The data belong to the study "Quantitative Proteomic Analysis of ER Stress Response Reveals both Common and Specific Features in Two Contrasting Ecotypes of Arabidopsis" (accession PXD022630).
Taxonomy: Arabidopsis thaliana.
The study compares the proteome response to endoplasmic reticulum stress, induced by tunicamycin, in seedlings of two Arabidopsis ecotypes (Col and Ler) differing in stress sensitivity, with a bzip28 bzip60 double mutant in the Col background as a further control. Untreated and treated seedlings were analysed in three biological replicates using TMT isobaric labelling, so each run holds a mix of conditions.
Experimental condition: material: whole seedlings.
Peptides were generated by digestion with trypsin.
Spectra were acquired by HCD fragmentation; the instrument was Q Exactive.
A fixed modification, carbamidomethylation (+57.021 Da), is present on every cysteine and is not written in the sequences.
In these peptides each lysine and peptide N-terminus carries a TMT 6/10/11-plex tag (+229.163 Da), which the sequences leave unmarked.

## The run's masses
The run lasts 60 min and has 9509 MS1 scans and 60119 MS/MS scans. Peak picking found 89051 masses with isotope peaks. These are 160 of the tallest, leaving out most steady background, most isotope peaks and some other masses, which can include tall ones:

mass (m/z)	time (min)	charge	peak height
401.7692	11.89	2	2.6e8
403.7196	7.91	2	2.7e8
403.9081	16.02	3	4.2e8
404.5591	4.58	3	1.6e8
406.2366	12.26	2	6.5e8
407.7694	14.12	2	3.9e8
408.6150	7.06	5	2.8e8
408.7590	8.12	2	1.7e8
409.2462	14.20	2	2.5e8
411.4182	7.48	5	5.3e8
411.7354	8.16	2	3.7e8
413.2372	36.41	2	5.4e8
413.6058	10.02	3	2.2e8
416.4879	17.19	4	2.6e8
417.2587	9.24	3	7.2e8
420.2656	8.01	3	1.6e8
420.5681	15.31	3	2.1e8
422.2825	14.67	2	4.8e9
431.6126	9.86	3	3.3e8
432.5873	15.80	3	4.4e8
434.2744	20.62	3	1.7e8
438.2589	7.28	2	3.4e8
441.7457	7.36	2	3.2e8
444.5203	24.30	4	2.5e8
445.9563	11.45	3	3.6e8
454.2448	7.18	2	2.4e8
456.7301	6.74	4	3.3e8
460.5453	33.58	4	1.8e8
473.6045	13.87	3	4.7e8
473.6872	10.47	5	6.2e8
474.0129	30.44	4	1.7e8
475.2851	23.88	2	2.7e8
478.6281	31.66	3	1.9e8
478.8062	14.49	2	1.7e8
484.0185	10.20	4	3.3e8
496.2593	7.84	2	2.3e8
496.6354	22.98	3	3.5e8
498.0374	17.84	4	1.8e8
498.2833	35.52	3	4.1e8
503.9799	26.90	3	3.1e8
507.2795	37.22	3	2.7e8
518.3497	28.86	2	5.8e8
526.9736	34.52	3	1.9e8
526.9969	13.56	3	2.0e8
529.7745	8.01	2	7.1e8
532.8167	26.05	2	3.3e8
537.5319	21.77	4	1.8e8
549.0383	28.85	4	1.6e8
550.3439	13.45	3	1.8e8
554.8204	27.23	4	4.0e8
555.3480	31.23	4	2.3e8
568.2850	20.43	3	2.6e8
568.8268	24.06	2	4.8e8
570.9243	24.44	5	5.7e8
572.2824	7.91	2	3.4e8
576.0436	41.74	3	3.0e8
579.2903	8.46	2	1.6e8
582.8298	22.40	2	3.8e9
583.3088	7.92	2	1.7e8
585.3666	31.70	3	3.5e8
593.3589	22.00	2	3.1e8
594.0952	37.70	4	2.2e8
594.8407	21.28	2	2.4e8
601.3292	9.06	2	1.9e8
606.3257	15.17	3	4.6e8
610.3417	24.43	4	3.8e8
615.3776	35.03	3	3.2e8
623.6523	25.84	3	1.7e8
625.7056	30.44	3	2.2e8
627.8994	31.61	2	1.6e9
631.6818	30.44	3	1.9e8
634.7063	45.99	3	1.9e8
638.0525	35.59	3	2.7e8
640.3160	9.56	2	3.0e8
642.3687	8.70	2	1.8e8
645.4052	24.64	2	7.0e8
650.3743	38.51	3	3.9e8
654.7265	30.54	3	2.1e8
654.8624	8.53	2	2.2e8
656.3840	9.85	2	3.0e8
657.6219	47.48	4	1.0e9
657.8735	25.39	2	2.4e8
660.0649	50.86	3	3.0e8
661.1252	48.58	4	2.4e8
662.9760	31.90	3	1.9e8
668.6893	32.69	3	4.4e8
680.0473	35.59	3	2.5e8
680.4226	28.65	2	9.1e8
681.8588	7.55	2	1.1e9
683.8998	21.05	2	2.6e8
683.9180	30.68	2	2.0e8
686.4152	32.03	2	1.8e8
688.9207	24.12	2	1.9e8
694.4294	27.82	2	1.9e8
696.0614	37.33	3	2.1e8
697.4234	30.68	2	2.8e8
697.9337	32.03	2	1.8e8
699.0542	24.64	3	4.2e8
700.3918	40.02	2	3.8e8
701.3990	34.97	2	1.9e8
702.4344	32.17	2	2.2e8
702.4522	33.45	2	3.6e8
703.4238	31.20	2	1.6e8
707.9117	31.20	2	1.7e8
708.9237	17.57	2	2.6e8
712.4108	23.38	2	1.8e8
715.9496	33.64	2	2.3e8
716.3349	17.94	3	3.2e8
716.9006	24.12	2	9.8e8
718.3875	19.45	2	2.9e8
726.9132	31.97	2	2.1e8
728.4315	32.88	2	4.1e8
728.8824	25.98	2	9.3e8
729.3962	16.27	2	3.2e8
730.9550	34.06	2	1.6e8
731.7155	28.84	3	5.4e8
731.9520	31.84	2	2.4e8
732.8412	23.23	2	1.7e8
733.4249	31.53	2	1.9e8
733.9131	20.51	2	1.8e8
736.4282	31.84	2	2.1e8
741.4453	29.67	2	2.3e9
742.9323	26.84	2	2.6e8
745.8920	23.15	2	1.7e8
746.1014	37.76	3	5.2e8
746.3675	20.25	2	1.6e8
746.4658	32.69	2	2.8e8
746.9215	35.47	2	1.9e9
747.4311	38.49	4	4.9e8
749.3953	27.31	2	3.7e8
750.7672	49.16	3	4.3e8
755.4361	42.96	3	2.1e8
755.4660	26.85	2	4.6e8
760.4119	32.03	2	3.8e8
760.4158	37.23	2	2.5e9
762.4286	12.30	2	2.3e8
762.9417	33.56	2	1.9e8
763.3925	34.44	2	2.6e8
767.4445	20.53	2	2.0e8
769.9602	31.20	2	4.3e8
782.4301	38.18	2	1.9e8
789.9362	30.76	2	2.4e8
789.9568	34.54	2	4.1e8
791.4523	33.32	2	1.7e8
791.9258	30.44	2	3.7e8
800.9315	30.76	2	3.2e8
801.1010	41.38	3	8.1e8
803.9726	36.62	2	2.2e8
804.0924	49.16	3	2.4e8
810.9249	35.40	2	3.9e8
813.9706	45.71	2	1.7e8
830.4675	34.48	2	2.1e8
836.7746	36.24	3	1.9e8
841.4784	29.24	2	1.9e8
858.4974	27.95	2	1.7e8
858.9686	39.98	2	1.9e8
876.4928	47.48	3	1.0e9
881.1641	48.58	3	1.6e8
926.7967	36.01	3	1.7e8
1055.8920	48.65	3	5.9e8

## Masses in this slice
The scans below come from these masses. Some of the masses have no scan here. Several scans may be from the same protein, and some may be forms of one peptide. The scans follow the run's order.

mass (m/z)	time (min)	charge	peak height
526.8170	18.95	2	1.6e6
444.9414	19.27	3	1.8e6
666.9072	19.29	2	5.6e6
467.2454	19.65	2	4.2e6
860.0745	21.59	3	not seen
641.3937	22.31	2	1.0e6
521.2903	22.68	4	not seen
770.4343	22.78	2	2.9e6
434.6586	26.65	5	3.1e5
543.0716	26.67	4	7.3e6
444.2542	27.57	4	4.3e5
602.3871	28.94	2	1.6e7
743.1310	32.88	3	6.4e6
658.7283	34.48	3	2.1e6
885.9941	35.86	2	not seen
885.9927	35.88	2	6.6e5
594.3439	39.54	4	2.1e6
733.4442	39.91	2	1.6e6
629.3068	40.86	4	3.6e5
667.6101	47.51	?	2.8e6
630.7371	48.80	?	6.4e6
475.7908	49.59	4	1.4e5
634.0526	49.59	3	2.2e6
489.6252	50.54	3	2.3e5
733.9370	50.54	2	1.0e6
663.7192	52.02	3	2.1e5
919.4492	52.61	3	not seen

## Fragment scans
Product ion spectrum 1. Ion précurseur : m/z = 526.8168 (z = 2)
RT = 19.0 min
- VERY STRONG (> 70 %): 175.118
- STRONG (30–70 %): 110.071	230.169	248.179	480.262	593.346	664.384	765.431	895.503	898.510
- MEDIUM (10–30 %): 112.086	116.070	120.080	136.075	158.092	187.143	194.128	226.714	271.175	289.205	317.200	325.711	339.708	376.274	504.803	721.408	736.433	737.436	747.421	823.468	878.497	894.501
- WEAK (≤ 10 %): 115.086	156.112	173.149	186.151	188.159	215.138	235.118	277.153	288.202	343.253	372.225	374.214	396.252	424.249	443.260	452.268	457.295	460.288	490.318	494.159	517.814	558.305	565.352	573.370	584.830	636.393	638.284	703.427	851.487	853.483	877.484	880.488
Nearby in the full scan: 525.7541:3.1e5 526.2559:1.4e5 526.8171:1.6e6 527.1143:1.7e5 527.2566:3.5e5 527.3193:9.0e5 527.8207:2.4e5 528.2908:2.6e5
Rank 1: SYLATLR
Match probability: 0.99
Labelled peaks: 175.118 is y1 +R | 288.202 is y2 +L | 460.288 is y4 +AT | 573.370 is y5 +L | 736.433 is y6 +Y | 317.200 is b1 +S | 480.262 is b2 +Y | 593.346 is b3 +L | 664.384 is b4 +A | 765.431 is b5 +T | 158.092 is y1-NH3 | 271.175 is y2-NH3 | 372.225 is y3-NH3 | 443.260 is y4-NH3 | 747.421 is b5-H2O | 289.205 is a1 | 452.268 is a2 | 565.352 is a3 | 636.393 is a4 | 737.436 is a5 | 517.814 is precursor-H2O 2+ | 187.143 is TL-CO internal | 215.138 is TL internal | 277.153 is YL internal | 112.086 is Imm-R-NH3 | 136.075 is Imm-Y | 230.169 is intact tag

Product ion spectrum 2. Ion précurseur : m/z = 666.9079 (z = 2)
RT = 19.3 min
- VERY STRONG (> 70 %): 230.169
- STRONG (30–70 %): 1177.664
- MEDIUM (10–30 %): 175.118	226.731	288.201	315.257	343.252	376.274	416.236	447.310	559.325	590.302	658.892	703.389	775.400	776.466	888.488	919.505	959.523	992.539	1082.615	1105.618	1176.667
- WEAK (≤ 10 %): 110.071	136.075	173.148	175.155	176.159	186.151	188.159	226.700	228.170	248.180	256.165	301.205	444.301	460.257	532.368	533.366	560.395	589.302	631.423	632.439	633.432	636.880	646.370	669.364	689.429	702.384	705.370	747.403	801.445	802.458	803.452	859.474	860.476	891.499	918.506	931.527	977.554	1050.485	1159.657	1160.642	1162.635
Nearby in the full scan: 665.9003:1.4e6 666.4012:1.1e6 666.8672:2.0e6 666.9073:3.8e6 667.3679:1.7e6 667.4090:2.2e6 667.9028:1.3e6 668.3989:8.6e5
Rank 1: TEEIVGVK
Match probability: 0.90
Labelled peaks: 376.274 is y1 +K | 532.368 is y3 +GV | 631.423 is y4 +V | 460.257 is b2 +TE | 589.302 is b3 +E | 702.384 is b4 +I | 801.445 is b5 +V | 230.169 is intact tag

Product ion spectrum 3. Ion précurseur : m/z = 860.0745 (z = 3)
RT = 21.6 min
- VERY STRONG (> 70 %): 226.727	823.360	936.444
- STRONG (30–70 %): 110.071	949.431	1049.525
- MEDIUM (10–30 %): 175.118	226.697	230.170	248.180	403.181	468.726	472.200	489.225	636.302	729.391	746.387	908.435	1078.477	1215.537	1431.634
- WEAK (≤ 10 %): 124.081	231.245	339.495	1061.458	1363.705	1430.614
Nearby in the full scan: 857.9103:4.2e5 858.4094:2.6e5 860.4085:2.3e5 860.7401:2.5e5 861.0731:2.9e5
Rank 1: MCTSNLIVTNHEGQQFPGCR
Match probability: 0.99
Labelled peaks: 175.118 is y1 +R | 489.225 is y4 +PGC | 636.302 is y5 +F | 949.431 is y8 +GQQ | 1078.477 is y9 +E | 1215.537 is y10 +H | 1430.614 is y12 +TN | 823.360 is b5 | 936.444 is b6 +L | 1049.525 is b7 +I | 1363.705 is b10 +VTN | 472.200 is y4-NH3 | 1061.458 is y9-NH3 | 110.071 is Imm-H | 230.170 is intact tag | 1431.634 is y12 M+1

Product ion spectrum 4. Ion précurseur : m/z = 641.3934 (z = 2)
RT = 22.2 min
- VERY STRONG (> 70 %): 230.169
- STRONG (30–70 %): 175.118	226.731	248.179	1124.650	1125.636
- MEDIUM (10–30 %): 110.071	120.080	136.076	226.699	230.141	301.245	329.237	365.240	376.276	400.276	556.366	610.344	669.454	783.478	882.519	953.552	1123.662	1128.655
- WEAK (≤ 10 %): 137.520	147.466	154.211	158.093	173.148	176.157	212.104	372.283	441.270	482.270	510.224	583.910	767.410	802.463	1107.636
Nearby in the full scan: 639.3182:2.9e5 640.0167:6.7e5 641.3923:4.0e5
Rank 1: VAVGLNPNIR
Match probability: 0.99
Labelled peaks: 175.118 is y1 +R | 882.519 is y8 | 953.552 is y9 +A | 329.237 is b1 +V | 400.276 is b2 +A | 556.366 is b4 +VG | 669.454 is b5 +L | 783.478 is b6 +N | 158.093 is y1-NH3 | 482.270 is y4-NH3 | 301.245 is a1 | 372.283 is a2 | 230.169 is intact tag

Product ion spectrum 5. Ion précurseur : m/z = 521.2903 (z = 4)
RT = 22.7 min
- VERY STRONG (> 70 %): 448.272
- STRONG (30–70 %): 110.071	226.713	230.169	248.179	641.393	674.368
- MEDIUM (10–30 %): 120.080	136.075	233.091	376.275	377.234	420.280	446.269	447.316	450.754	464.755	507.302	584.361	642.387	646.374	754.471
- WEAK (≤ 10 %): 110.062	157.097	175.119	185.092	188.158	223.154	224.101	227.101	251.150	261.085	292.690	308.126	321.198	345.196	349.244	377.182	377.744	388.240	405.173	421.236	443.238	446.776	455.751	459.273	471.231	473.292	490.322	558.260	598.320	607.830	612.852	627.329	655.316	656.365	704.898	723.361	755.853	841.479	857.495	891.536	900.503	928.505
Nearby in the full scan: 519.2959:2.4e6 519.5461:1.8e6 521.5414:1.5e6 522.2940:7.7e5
Rank 1: FAPEPSGYLHIGHAK
Match probability: 0.99
Labelled peaks: 376.275 is y1 +K | 447.316 is y2 +A | 584.361 is y3 +H | 292.690 is y3 2+ | 641.393 is y4 +G | 321.198 is y4 2+ | 754.471 is y5 +I | 377.744 is y5 2+ | 891.536 is y6 +H | 446.269 is y6 2+ | 612.852 is y9 2+ +GYL | 656.365 is y10 2+ +S | 704.898 is y11 2+ +P | 377.234 is b1 +F | 448.272 is b2 +A | 674.368 is b4 +PE | 349.244 is a1 | 420.280 is a2 | 646.374 is a4 | 157.097 is PS-CO internal | 185.092 is PS internal | 223.154 is LH-CO internal | 227.101 is PE internal | 251.150 is LH internal | 308.126 is SGY internal | 405.173 is PSGY internal | 471.231 is GYLH internal | 655.316 is PSGYLH internal | 110.071 is Imm-H | 120.080 is Imm-F | 136.075 is Imm-Y | 230.169 is intact tag | 446.776 is y6 2+ M+1 | 642.387 is y4 M+1

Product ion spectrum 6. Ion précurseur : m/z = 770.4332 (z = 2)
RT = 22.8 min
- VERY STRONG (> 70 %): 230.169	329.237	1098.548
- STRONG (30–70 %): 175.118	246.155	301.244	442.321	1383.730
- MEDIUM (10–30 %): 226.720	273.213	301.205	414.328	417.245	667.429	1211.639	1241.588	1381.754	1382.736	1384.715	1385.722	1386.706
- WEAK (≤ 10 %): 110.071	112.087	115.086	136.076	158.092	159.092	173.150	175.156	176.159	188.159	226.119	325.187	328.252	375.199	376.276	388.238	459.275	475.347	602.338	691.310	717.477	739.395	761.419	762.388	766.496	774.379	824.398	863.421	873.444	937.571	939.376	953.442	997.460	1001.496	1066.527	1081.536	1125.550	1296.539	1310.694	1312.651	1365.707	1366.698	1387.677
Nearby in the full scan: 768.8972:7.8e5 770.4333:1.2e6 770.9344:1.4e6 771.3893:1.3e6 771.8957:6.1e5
Rank 1: VIPQVGNVEEAR
Match probability: 0.99
Labelled peaks: 175.118 is y1 +R | 246.155 is y2 +A | 375.199 is y3 +E | 774.379 is y7 | 873.444 is y8 +V | 1001.496 is y9 +Q | 1098.548 is y10 +P | 1211.639 is y11 +I | 329.237 is b1 +V | 442.321 is b2 +I | 667.429 is b4 +PQ | 766.496 is b5 +V | 937.571 is b7 +GN | 158.092 is y1-NH3 | 1081.536 is y10-NH3 | 301.244 is a1 | 414.328 is a2 | 761.419 is precursor-H2O 2+ | 226.119 is PQ internal | 325.187 is PQV internal | 112.087 is Imm-R-NH3 | 230.169 is intact tag

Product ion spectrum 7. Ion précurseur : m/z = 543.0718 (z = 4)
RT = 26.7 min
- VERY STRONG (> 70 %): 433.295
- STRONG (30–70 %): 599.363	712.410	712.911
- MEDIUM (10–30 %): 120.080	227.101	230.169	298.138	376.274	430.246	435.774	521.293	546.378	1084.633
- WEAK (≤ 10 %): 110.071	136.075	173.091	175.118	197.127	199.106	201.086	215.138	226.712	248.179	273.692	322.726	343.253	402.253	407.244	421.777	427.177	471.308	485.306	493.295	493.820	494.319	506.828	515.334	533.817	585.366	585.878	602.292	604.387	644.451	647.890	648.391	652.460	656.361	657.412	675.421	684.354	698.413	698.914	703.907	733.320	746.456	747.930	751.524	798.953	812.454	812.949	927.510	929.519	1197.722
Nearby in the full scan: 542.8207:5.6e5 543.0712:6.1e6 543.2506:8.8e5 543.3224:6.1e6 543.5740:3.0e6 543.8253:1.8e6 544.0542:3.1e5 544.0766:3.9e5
Rank 1: GKPEVDLPEAEIGK
Match probability: 0.99
Labelled peaks: 376.274 is y1 +K | 433.295 is y2 +G | 546.378 is y3 +I | 273.692 is y3 2+ | 675.421 is y4 +E | 746.456 is y5 +A | 644.451 is b2 +GK | 322.726 is b2 2+ | 435.774 is b4 2+ +PE | 485.306 is b5 2+ +V | 1084.633 is b6 +D | 1197.722 is b7 +L | 599.363 is b7 2+ | 647.890 is b8 2+ +P | 712.410 is b9 2+ +E | 747.930 is b10 2+ +A | 812.454 is b11 2+ +E | 657.412 is y4-H2O | 533.817 is b6-H2O 2+ | 173.091 is EA-CO internal | 199.106 is PE-CO internal | 201.086 is EA internal | 227.101 is PE internal | 298.138 is PEA internal | 427.177 is PEAE internal | 230.169 is intact tag | 648.391 is b8 2+ M+1 | 712.911 is b9 2+ M+1 | 812.949 is b11 2+ M+1

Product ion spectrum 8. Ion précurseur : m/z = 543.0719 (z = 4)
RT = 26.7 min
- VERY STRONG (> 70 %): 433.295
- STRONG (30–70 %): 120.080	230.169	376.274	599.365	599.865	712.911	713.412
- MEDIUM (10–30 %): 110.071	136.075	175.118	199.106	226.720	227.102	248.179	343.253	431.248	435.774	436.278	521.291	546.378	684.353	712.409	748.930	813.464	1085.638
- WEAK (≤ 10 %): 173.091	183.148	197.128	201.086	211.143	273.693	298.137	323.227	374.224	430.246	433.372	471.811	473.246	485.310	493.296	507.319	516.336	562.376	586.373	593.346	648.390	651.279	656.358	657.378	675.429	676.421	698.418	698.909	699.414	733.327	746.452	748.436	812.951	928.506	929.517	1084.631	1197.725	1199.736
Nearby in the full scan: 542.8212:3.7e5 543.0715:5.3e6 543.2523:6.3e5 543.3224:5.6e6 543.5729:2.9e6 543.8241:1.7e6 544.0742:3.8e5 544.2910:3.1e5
Same precursor as scan 7 and at about the same time. Recurring here: that scan's b7 2+, b9 2+, y1, y2, y3, y3 2+, y4 and y5.
Rank 1: GKPEVDLPEAEIGK
Match probability: 0.99
Labelled peaks: 376.274 is y1 +K | 433.295 is y2 +G | 546.378 is y3 +I | 273.693 is y3 2+ | 675.429 is y4 +E | 746.452 is y5 +A | 1085.638 is y8 +LPE | 435.774 is b4 2+ | 485.310 is b5 2+ +V | 1084.631 is b6 +D | 1197.725 is b7 +L | 599.365 is b7 2+ | 712.409 is b9 2+ +PE | 298.137 is PEA internal | 230.169 is intact tag | 436.278 is b4 2+ M+1

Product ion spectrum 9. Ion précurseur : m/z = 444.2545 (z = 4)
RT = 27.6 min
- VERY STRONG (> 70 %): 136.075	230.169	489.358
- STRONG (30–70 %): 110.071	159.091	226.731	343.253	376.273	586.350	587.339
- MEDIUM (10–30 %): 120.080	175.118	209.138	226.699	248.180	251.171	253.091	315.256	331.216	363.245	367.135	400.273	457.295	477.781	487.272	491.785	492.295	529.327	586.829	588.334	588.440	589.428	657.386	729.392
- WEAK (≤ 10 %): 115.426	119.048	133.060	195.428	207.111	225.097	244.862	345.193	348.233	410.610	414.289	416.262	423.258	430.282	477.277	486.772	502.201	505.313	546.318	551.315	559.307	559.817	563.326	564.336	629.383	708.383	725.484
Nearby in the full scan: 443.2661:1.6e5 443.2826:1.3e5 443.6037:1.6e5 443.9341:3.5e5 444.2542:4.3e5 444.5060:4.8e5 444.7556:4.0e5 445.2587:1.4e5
Rank 1: IWGAYNDHVLK
Match probability: 0.99
Labelled peaks: 376.273 is y1 +K | 489.358 is y2 +L | 725.484 is y4 +HV | 363.245 is y4 2+ | 477.781 is y6 2+ +ND | 559.307 is y7 2+ +Y | 343.253 is b1 +I | 529.327 is b2 +W | 586.350 is b3 +G | 657.386 is b4 +A | 315.256 is a1 | 225.097 is DH-CO internal | 253.091 is DH internal | 367.135 is NDH internal | 110.071 is Imm-H | 136.075 is Imm-Y | 159.091 is Imm-W | 230.169 is intact tag

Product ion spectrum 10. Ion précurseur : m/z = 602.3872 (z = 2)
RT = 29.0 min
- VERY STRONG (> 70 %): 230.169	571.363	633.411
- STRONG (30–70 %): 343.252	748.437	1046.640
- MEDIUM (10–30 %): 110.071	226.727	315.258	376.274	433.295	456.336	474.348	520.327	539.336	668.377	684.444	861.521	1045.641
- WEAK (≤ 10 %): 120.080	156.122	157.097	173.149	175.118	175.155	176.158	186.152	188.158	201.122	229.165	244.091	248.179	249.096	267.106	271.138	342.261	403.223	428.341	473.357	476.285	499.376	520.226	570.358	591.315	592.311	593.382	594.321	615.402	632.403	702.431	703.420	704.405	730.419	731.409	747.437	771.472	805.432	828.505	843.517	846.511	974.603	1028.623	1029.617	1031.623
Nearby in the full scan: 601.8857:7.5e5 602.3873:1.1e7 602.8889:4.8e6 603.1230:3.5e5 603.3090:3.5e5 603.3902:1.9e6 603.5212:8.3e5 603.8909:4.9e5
Rank 1: LLDLSGK
Match probability: 0.95
Labelled peaks: 376.274 is y1 +K | 433.295 is y2 +G | 520.327 is y3 +S | 633.411 is y4 +L | 748.437 is y5 +D | 861.521 is y6 +L | 343.252 is b1 +L | 456.336 is b2 +L | 571.363 is b3 +D | 684.444 is b4 +L | 771.472 is b5 +S | 828.505 is b6 +G | 615.402 is y4-H2O | 730.419 is y5-H2O | 731.409 is y5-NH3 | 843.517 is y6-H2O | 315.258 is a1 | 428.341 is a2 | 593.382 is precursor-H2O 2+ | 201.122 is LS internal | 230.169 is intact tag

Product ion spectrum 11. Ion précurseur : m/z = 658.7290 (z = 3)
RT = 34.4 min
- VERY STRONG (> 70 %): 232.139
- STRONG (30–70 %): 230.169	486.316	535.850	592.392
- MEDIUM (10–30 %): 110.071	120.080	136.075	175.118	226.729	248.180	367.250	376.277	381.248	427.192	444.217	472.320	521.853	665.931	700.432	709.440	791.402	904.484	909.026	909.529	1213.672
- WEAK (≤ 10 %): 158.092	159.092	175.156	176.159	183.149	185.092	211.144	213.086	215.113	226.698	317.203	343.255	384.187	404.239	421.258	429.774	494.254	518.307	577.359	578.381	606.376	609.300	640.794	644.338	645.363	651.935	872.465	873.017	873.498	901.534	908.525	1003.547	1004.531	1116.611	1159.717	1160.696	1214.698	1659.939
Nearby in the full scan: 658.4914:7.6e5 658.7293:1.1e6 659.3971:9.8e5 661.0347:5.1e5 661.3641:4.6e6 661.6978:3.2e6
Rank 1: SSKPIVLFSIPDGR
Match probability: 0.99
Labelled peaks: 175.118 is y1 +R | 232.139 is y2 +G | 444.217 is y4 +PD | 644.338 is y6 +SI | 791.402 is y7 +F | 904.484 is y8 +L | 1003.547 is y9 +V | 317.203 is b1 +S | 381.248 is b3 2+ +SK | 429.774 is b4 2+ +P | 486.316 is b5 2+ +I | 535.850 is b6 2+ +V | 592.392 is b7 2+ +L | 665.931 is b8 2+ +F | 709.440 is b9 2+ +S | 158.092 is y1-NH3 | 215.113 is y2-NH3 | 427.192 is y4-NH3 | 421.258 is b4-NH3 2+ | 700.432 is b9-H2O 2+ | 183.149 is PI-CO internal | 185.092 is PD-CO internal | 211.144 is PI internal | 213.086 is PD internal | 120.080 is Imm-F | 230.169 is intact tag

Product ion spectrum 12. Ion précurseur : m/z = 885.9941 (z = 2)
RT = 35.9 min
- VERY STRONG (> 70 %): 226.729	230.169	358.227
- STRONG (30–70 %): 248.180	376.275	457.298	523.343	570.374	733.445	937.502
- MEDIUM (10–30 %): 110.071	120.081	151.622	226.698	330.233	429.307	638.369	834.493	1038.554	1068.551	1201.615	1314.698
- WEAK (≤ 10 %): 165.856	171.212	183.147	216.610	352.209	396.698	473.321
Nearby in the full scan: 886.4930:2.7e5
Rank 1: QVLYTPMADFK
Match probability: 0.99
Labelled peaks: 376.275 is y1 +K | 523.343 is y2 +F | 638.369 is y3 +D | 937.502 is y6 +PMA | 1038.554 is y7 +T | 1201.615 is y8 +Y | 1314.698 is y9 +L | 358.227 is b1 +Q | 457.298 is b2 +V | 570.374 is b3 +L | 733.445 is b4 +Y | 834.493 is b5 +T | 330.233 is a1 | 429.307 is a2 | 120.081 is Imm-F | 230.169 is intact tag

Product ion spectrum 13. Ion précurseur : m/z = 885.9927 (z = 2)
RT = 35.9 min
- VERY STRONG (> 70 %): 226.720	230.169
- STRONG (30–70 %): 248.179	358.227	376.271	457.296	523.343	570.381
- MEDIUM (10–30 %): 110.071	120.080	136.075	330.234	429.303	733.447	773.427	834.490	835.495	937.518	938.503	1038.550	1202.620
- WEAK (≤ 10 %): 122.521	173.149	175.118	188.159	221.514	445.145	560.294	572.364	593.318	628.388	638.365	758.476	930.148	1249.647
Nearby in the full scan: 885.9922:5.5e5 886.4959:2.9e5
The same precursor as scan 12 and at about the same time. Recurring here: scan 12's b2, b3, b4, b5, y1, y2, y3 and y7.
Rank 1: QVLYTPMADFK
Match probability: 0.99
Labelled peaks: 376.271 is y1 +K | 523.343 is y2 +F | 638.365 is y3 +D | 1038.550 is y7 | 358.227 is b1 +Q | 457.296 is b2 +V | 570.381 is b3 +L | 733.447 is b4 +Y | 834.490 is b5 +T | 330.234 is a1 | 429.303 is a2 | 120.080 is Imm-F | 136.075 is Imm-Y | 230.169 is intact tag

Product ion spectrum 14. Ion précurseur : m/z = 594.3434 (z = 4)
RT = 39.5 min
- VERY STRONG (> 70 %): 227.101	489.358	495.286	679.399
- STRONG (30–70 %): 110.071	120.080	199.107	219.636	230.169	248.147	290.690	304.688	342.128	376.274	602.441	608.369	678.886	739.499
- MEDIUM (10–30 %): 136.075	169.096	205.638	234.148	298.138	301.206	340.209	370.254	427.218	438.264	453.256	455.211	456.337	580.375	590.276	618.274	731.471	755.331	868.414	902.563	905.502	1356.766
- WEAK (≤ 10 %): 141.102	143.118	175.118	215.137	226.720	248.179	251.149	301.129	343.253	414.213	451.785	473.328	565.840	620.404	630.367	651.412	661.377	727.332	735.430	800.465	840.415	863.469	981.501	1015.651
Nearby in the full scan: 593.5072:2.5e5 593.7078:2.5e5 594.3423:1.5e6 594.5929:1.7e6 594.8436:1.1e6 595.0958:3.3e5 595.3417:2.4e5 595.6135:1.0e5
Rank 1: AHGLAPEIPEDLYHLIK
Match probability: 0.99
Labelled peaks: 376.274 is y1 +K | 489.358 is y2 +I | 602.441 is y3 +L | 739.499 is y4 +H | 370.254 is y4 2+ | 902.563 is y5 +Y | 451.785 is y5 2+ | 1015.651 is y6 +L | 565.840 is y7 2+ +D | 630.367 is y8 2+ +E | 1356.766 is y9 +P | 678.886 is y9 2+ | 735.430 is y10 2+ +I | 301.206 is b1 +A | 438.264 is b2 +H | 219.636 is b2 2+ | 495.286 is b3 +G | 248.147 is b3 2+ | 608.369 is b4 +L | 304.688 is b4 2+ | 340.209 is b5 2+ +A | 905.502 is b7 +PE | 453.256 is b7 2+ | 580.375 is a4 | 141.102 is AP-CO internal | 169.096 is AP internal | 199.107 is PE-CO internal | 227.101 is PE internal | 251.149 is HL internal | 298.138 is APE internal | 301.129 is YH internal | 342.128 is PED internal | 414.213 is LYH internal | 455.211 is IPED internal | 618.274 is PEDLY internal | 755.331 is PEDLYH internal | 110.071 is Imm-H | 136.075 is Imm-Y | 230.169 is intact tag

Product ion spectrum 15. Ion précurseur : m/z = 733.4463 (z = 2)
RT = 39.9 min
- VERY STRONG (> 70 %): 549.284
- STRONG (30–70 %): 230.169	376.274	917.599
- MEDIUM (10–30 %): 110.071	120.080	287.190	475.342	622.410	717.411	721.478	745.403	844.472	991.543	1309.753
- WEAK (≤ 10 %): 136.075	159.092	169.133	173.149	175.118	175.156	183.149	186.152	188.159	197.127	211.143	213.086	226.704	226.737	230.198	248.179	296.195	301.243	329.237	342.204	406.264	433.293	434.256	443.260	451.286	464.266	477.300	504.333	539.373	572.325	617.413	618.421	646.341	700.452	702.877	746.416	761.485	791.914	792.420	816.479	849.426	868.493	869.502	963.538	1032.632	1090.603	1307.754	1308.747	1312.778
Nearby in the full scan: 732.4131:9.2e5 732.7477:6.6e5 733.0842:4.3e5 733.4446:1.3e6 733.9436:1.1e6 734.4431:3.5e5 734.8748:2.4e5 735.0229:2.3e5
Rank 1: GFDPVVFVK
Match probability: 0.90
Labelled peaks: 376.274 is y1 +K | 475.342 is y2 +V | 622.410 is y3 +F | 721.478 is y4 +V | 917.599 is y6 +PV | 1032.632 is y7 +D | 287.190 is b1 +G | 434.256 is b2 +F | 549.284 is b3 +D | 646.341 is b4 +P | 745.403 is b5 +V | 844.472 is b6 +V | 991.543 is b7 +F | 1090.603 is b8 +V | 406.264 is a2 | 717.411 is a5 | 816.479 is a6 | 963.538 is a7 | 169.133 is PV-CO internal | 197.127 is PV internal | 213.086 is DP internal | 296.195 is PVV internal | 443.260 is PVVF internal | 120.080 is Imm-F | 230.169 is intact tag | 746.416 is b5 M+1

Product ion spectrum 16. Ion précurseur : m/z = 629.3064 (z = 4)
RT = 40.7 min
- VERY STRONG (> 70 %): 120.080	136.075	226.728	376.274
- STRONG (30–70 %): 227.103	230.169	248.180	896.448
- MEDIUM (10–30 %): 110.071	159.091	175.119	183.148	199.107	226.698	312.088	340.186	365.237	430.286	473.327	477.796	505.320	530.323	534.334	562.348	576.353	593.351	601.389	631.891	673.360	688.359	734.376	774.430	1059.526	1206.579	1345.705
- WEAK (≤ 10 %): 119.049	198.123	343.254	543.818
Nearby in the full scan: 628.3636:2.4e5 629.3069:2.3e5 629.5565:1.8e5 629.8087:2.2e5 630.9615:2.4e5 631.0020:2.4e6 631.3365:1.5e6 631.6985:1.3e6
Rank 1: VTYTSDYFPELMDM(ox)AEK
Match probability: 0.60
Competing matches: VTYTSDYFPELM(ox)DMAEK (0.40)
The site of the modification is ambiguous.
Labelled peaks (top candidate): 376.274 is y1 +K | 505.320 is y2 +E | 576.353 is y3 +A | 430.286 is b2 +VT | 593.351 is b3 +Y | 896.448 is b6 +TSD | 1059.526 is b7 +Y | 1206.579 is b8 +F | 199.107 is PE-CO internal | 227.103 is PE internal | 340.186 is PEL internal | 120.080 is Imm-F | 136.075 is Imm-Y | 230.169 is intact tag

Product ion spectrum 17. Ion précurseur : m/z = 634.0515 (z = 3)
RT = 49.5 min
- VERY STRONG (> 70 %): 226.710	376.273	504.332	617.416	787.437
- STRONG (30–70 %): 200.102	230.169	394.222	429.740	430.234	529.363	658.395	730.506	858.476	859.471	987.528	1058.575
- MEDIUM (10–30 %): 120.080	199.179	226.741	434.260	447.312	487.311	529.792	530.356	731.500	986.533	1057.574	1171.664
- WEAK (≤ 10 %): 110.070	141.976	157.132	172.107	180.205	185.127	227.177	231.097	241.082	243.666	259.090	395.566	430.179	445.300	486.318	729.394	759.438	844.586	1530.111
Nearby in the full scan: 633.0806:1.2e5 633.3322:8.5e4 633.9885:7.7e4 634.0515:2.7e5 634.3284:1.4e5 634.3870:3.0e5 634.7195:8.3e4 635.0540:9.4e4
Rank 1: SLVEEAQALILQK
Match probability: 0.99
Labelled peaks: 376.273 is y1 +K | 504.332 is y2 +Q | 617.416 is y3 +L | 730.506 is y4 +I | 658.395 is b4 | 787.437 is b5 +E | 858.476 is b6 +A | 986.533 is b7 +Q | 1057.574 is b8 +A | 486.318 is y2-H2O | 487.311 is y2-NH3 | 759.438 is a5 | 157.132 is AL-CO internal | 172.107 is AQ-CO internal | 185.127 is AL internal | 199.179 is LI-CO internal | 200.102 is AQ internal | 227.177 is LI internal | 231.097 is EE-CO internal | 241.082 is EE-H2O internal | 259.090 is EE internal | 230.169 is intact tag | 731.500 is y4 M+1 | 859.471 is b6 M+1

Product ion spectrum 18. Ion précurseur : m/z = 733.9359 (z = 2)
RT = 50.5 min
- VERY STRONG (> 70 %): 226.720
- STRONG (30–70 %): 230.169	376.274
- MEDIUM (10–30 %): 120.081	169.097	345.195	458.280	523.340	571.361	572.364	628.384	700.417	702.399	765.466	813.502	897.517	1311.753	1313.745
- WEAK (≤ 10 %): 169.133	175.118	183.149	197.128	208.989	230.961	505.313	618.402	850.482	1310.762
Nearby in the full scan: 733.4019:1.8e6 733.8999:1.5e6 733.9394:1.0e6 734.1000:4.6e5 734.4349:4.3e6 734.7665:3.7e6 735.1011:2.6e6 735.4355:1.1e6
Rank 1: DLLMFLEK
Match probability: 0.99
Labelled peaks: 376.274 is y1 +K | 505.313 is y2 +E | 618.402 is y3 +L | 765.466 is y4 +F | 345.195 is b1 +D | 458.280 is b2 +L | 571.361 is b3 +L | 702.399 is b4 +M | 120.081 is Imm-F | 230.169 is intact tag

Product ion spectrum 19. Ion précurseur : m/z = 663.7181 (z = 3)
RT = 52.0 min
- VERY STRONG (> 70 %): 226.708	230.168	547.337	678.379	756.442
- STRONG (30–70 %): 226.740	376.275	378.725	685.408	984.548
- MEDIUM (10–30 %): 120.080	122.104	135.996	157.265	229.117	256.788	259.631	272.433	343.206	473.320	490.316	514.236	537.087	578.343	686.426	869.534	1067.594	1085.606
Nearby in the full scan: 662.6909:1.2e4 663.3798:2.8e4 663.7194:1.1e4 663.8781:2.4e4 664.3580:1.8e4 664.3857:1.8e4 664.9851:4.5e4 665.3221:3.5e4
Rank 1: VVQEALDTLIMGNK
Match probability: 0.99
Labelled peaks: 376.275 is y1 +K | 490.316 is y2 +N | 547.337 is y3 +G | 678.379 is y4 +M | 685.408 is b4 | 756.442 is b5 +A | 869.534 is b6 +L | 984.548 is b7 +D | 1085.606 is b8 +T | 1067.594 is b8-H2O | 229.117 is LD internal | 230.168 is intact tag

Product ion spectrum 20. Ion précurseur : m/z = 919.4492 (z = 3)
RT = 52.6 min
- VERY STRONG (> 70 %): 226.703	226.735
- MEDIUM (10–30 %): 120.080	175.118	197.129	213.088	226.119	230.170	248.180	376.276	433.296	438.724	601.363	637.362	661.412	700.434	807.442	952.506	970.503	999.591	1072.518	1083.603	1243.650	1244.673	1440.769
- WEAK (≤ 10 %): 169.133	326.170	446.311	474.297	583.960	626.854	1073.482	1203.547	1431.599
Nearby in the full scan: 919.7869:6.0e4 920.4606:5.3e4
Rank 1: MIYSTCSMNPVEDEAVVAEILR
Match probability: 0.90
Labelled peaks: 175.118 is y1 +R | 601.363 is y5 | 700.434 is y6 +V | 999.591 is y9 +EAV | 1243.650 is y11 +ED | 474.297 is b2 +MI | 637.362 is b3 +Y | 1072.518 is b7 | 1203.547 is b8 +M | 807.442 is b5-H2O | 446.311 is a2 | 326.170 is PVE internal | 230.170 is intact tag | 1244.673 is y11 M+1

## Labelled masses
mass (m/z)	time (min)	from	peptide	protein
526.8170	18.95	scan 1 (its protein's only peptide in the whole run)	SYLATLR	PER38 (rests on one peptide)
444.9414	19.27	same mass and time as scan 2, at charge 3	TEEIVGVK	GSTU7
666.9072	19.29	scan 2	TEEIVGVK	GSTU7
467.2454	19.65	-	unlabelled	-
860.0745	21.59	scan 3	MCTSNLIVTNHEGQQFPGCR	Uncharacterized protein At2g22400 (Q9SJZ4)
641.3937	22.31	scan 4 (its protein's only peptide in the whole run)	VAVGLNPNIR	Fe2OG dioxygenase domain-containing protein (A0A178UU40) (rests on one peptide)
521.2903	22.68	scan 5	FAPEPSGYLHIGHAK	At5g26710
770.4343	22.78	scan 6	VIPQVGNVEEAR	Uncharacterized protein (A0A654GDX4)
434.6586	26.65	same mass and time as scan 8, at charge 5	GKPEVDLPEAEIGK	At5g26710
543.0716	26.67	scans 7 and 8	GKPEVDLPEAEIGK	At5g26710
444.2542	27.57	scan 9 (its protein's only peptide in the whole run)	IWGAYNDHVLK	AIP1-2 (rests on one peptide)
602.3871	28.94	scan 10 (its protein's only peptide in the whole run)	LLDLSGK	Pleckstrin homology (PH) domain-containing protein (F4JNE2) (rests on one peptide)
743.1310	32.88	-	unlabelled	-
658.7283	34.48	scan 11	SSKPIVLFSIPDGR	At5g26710
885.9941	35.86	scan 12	QVLYTPMADFK	Uncharacterized protein At2g22400 (Q9SJZ4)
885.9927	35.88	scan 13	QVLYTPMADFK	Uncharacterized protein At2g22400 (Q9SJZ4)
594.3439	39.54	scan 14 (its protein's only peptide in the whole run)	AHGLAPEIPEDLYHLIK	RPS13A (or a close relative) (rests on one peptide)
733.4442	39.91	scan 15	GFDPVVFVK	Uncharacterized protein At2g22400 (Q9SJZ4)
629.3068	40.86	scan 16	VTYTSDYFPELMDM(ox)AEK (site uncertain)	At5g26710
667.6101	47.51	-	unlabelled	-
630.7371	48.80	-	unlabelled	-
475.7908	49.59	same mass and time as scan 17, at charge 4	SLVEEAQALILQK	Uncharacterized protein (A0A654GDX4)
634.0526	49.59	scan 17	SLVEEAQALILQK	Uncharacterized protein (A0A654GDX4)
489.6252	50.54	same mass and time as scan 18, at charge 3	DLLMFLEK	GSTU7
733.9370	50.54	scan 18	DLLMFLEK	GSTU7
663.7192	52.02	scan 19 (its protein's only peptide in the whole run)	VVQEALDTLIMGNK	ABCB6 (or a close relative) (rests on one peptide)
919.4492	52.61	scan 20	MIYSTCSMNPVEDEAVVAEILR	Uncharacterized protein At2g22400 (Q9SJZ4)

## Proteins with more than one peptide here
- Scans 2 and 18: 2 peptides of Glutathione S-transferase U7 (GSTU7, Q9ZW24). These scans cover residues 134-141 and 171-178 of its 227 residues.
- Scans 3, 12, 13, 15 and 20: 4 peptides of Uncharacterized protein At2g22400 (At2g22400, Q9SJZ4). These scans cover residues 241-260, 336-357, 605-613 and 714-724 of its 837 residues.
- Scans 5, 7, 8, 11 and 16: 4 peptides of Glutamate--tRNA ligase, cytoplasmic (At5g26710, O82462). These scans cover residues 200-213, 218-232, 282-298 and 703-716 of its 719 residues.
- Scans 6 and 17: 2 peptides of Uncharacterized protein (At5g64250, A0A654GDX4). These scans cover residues 111-122 and 314-326 of its 333 residues.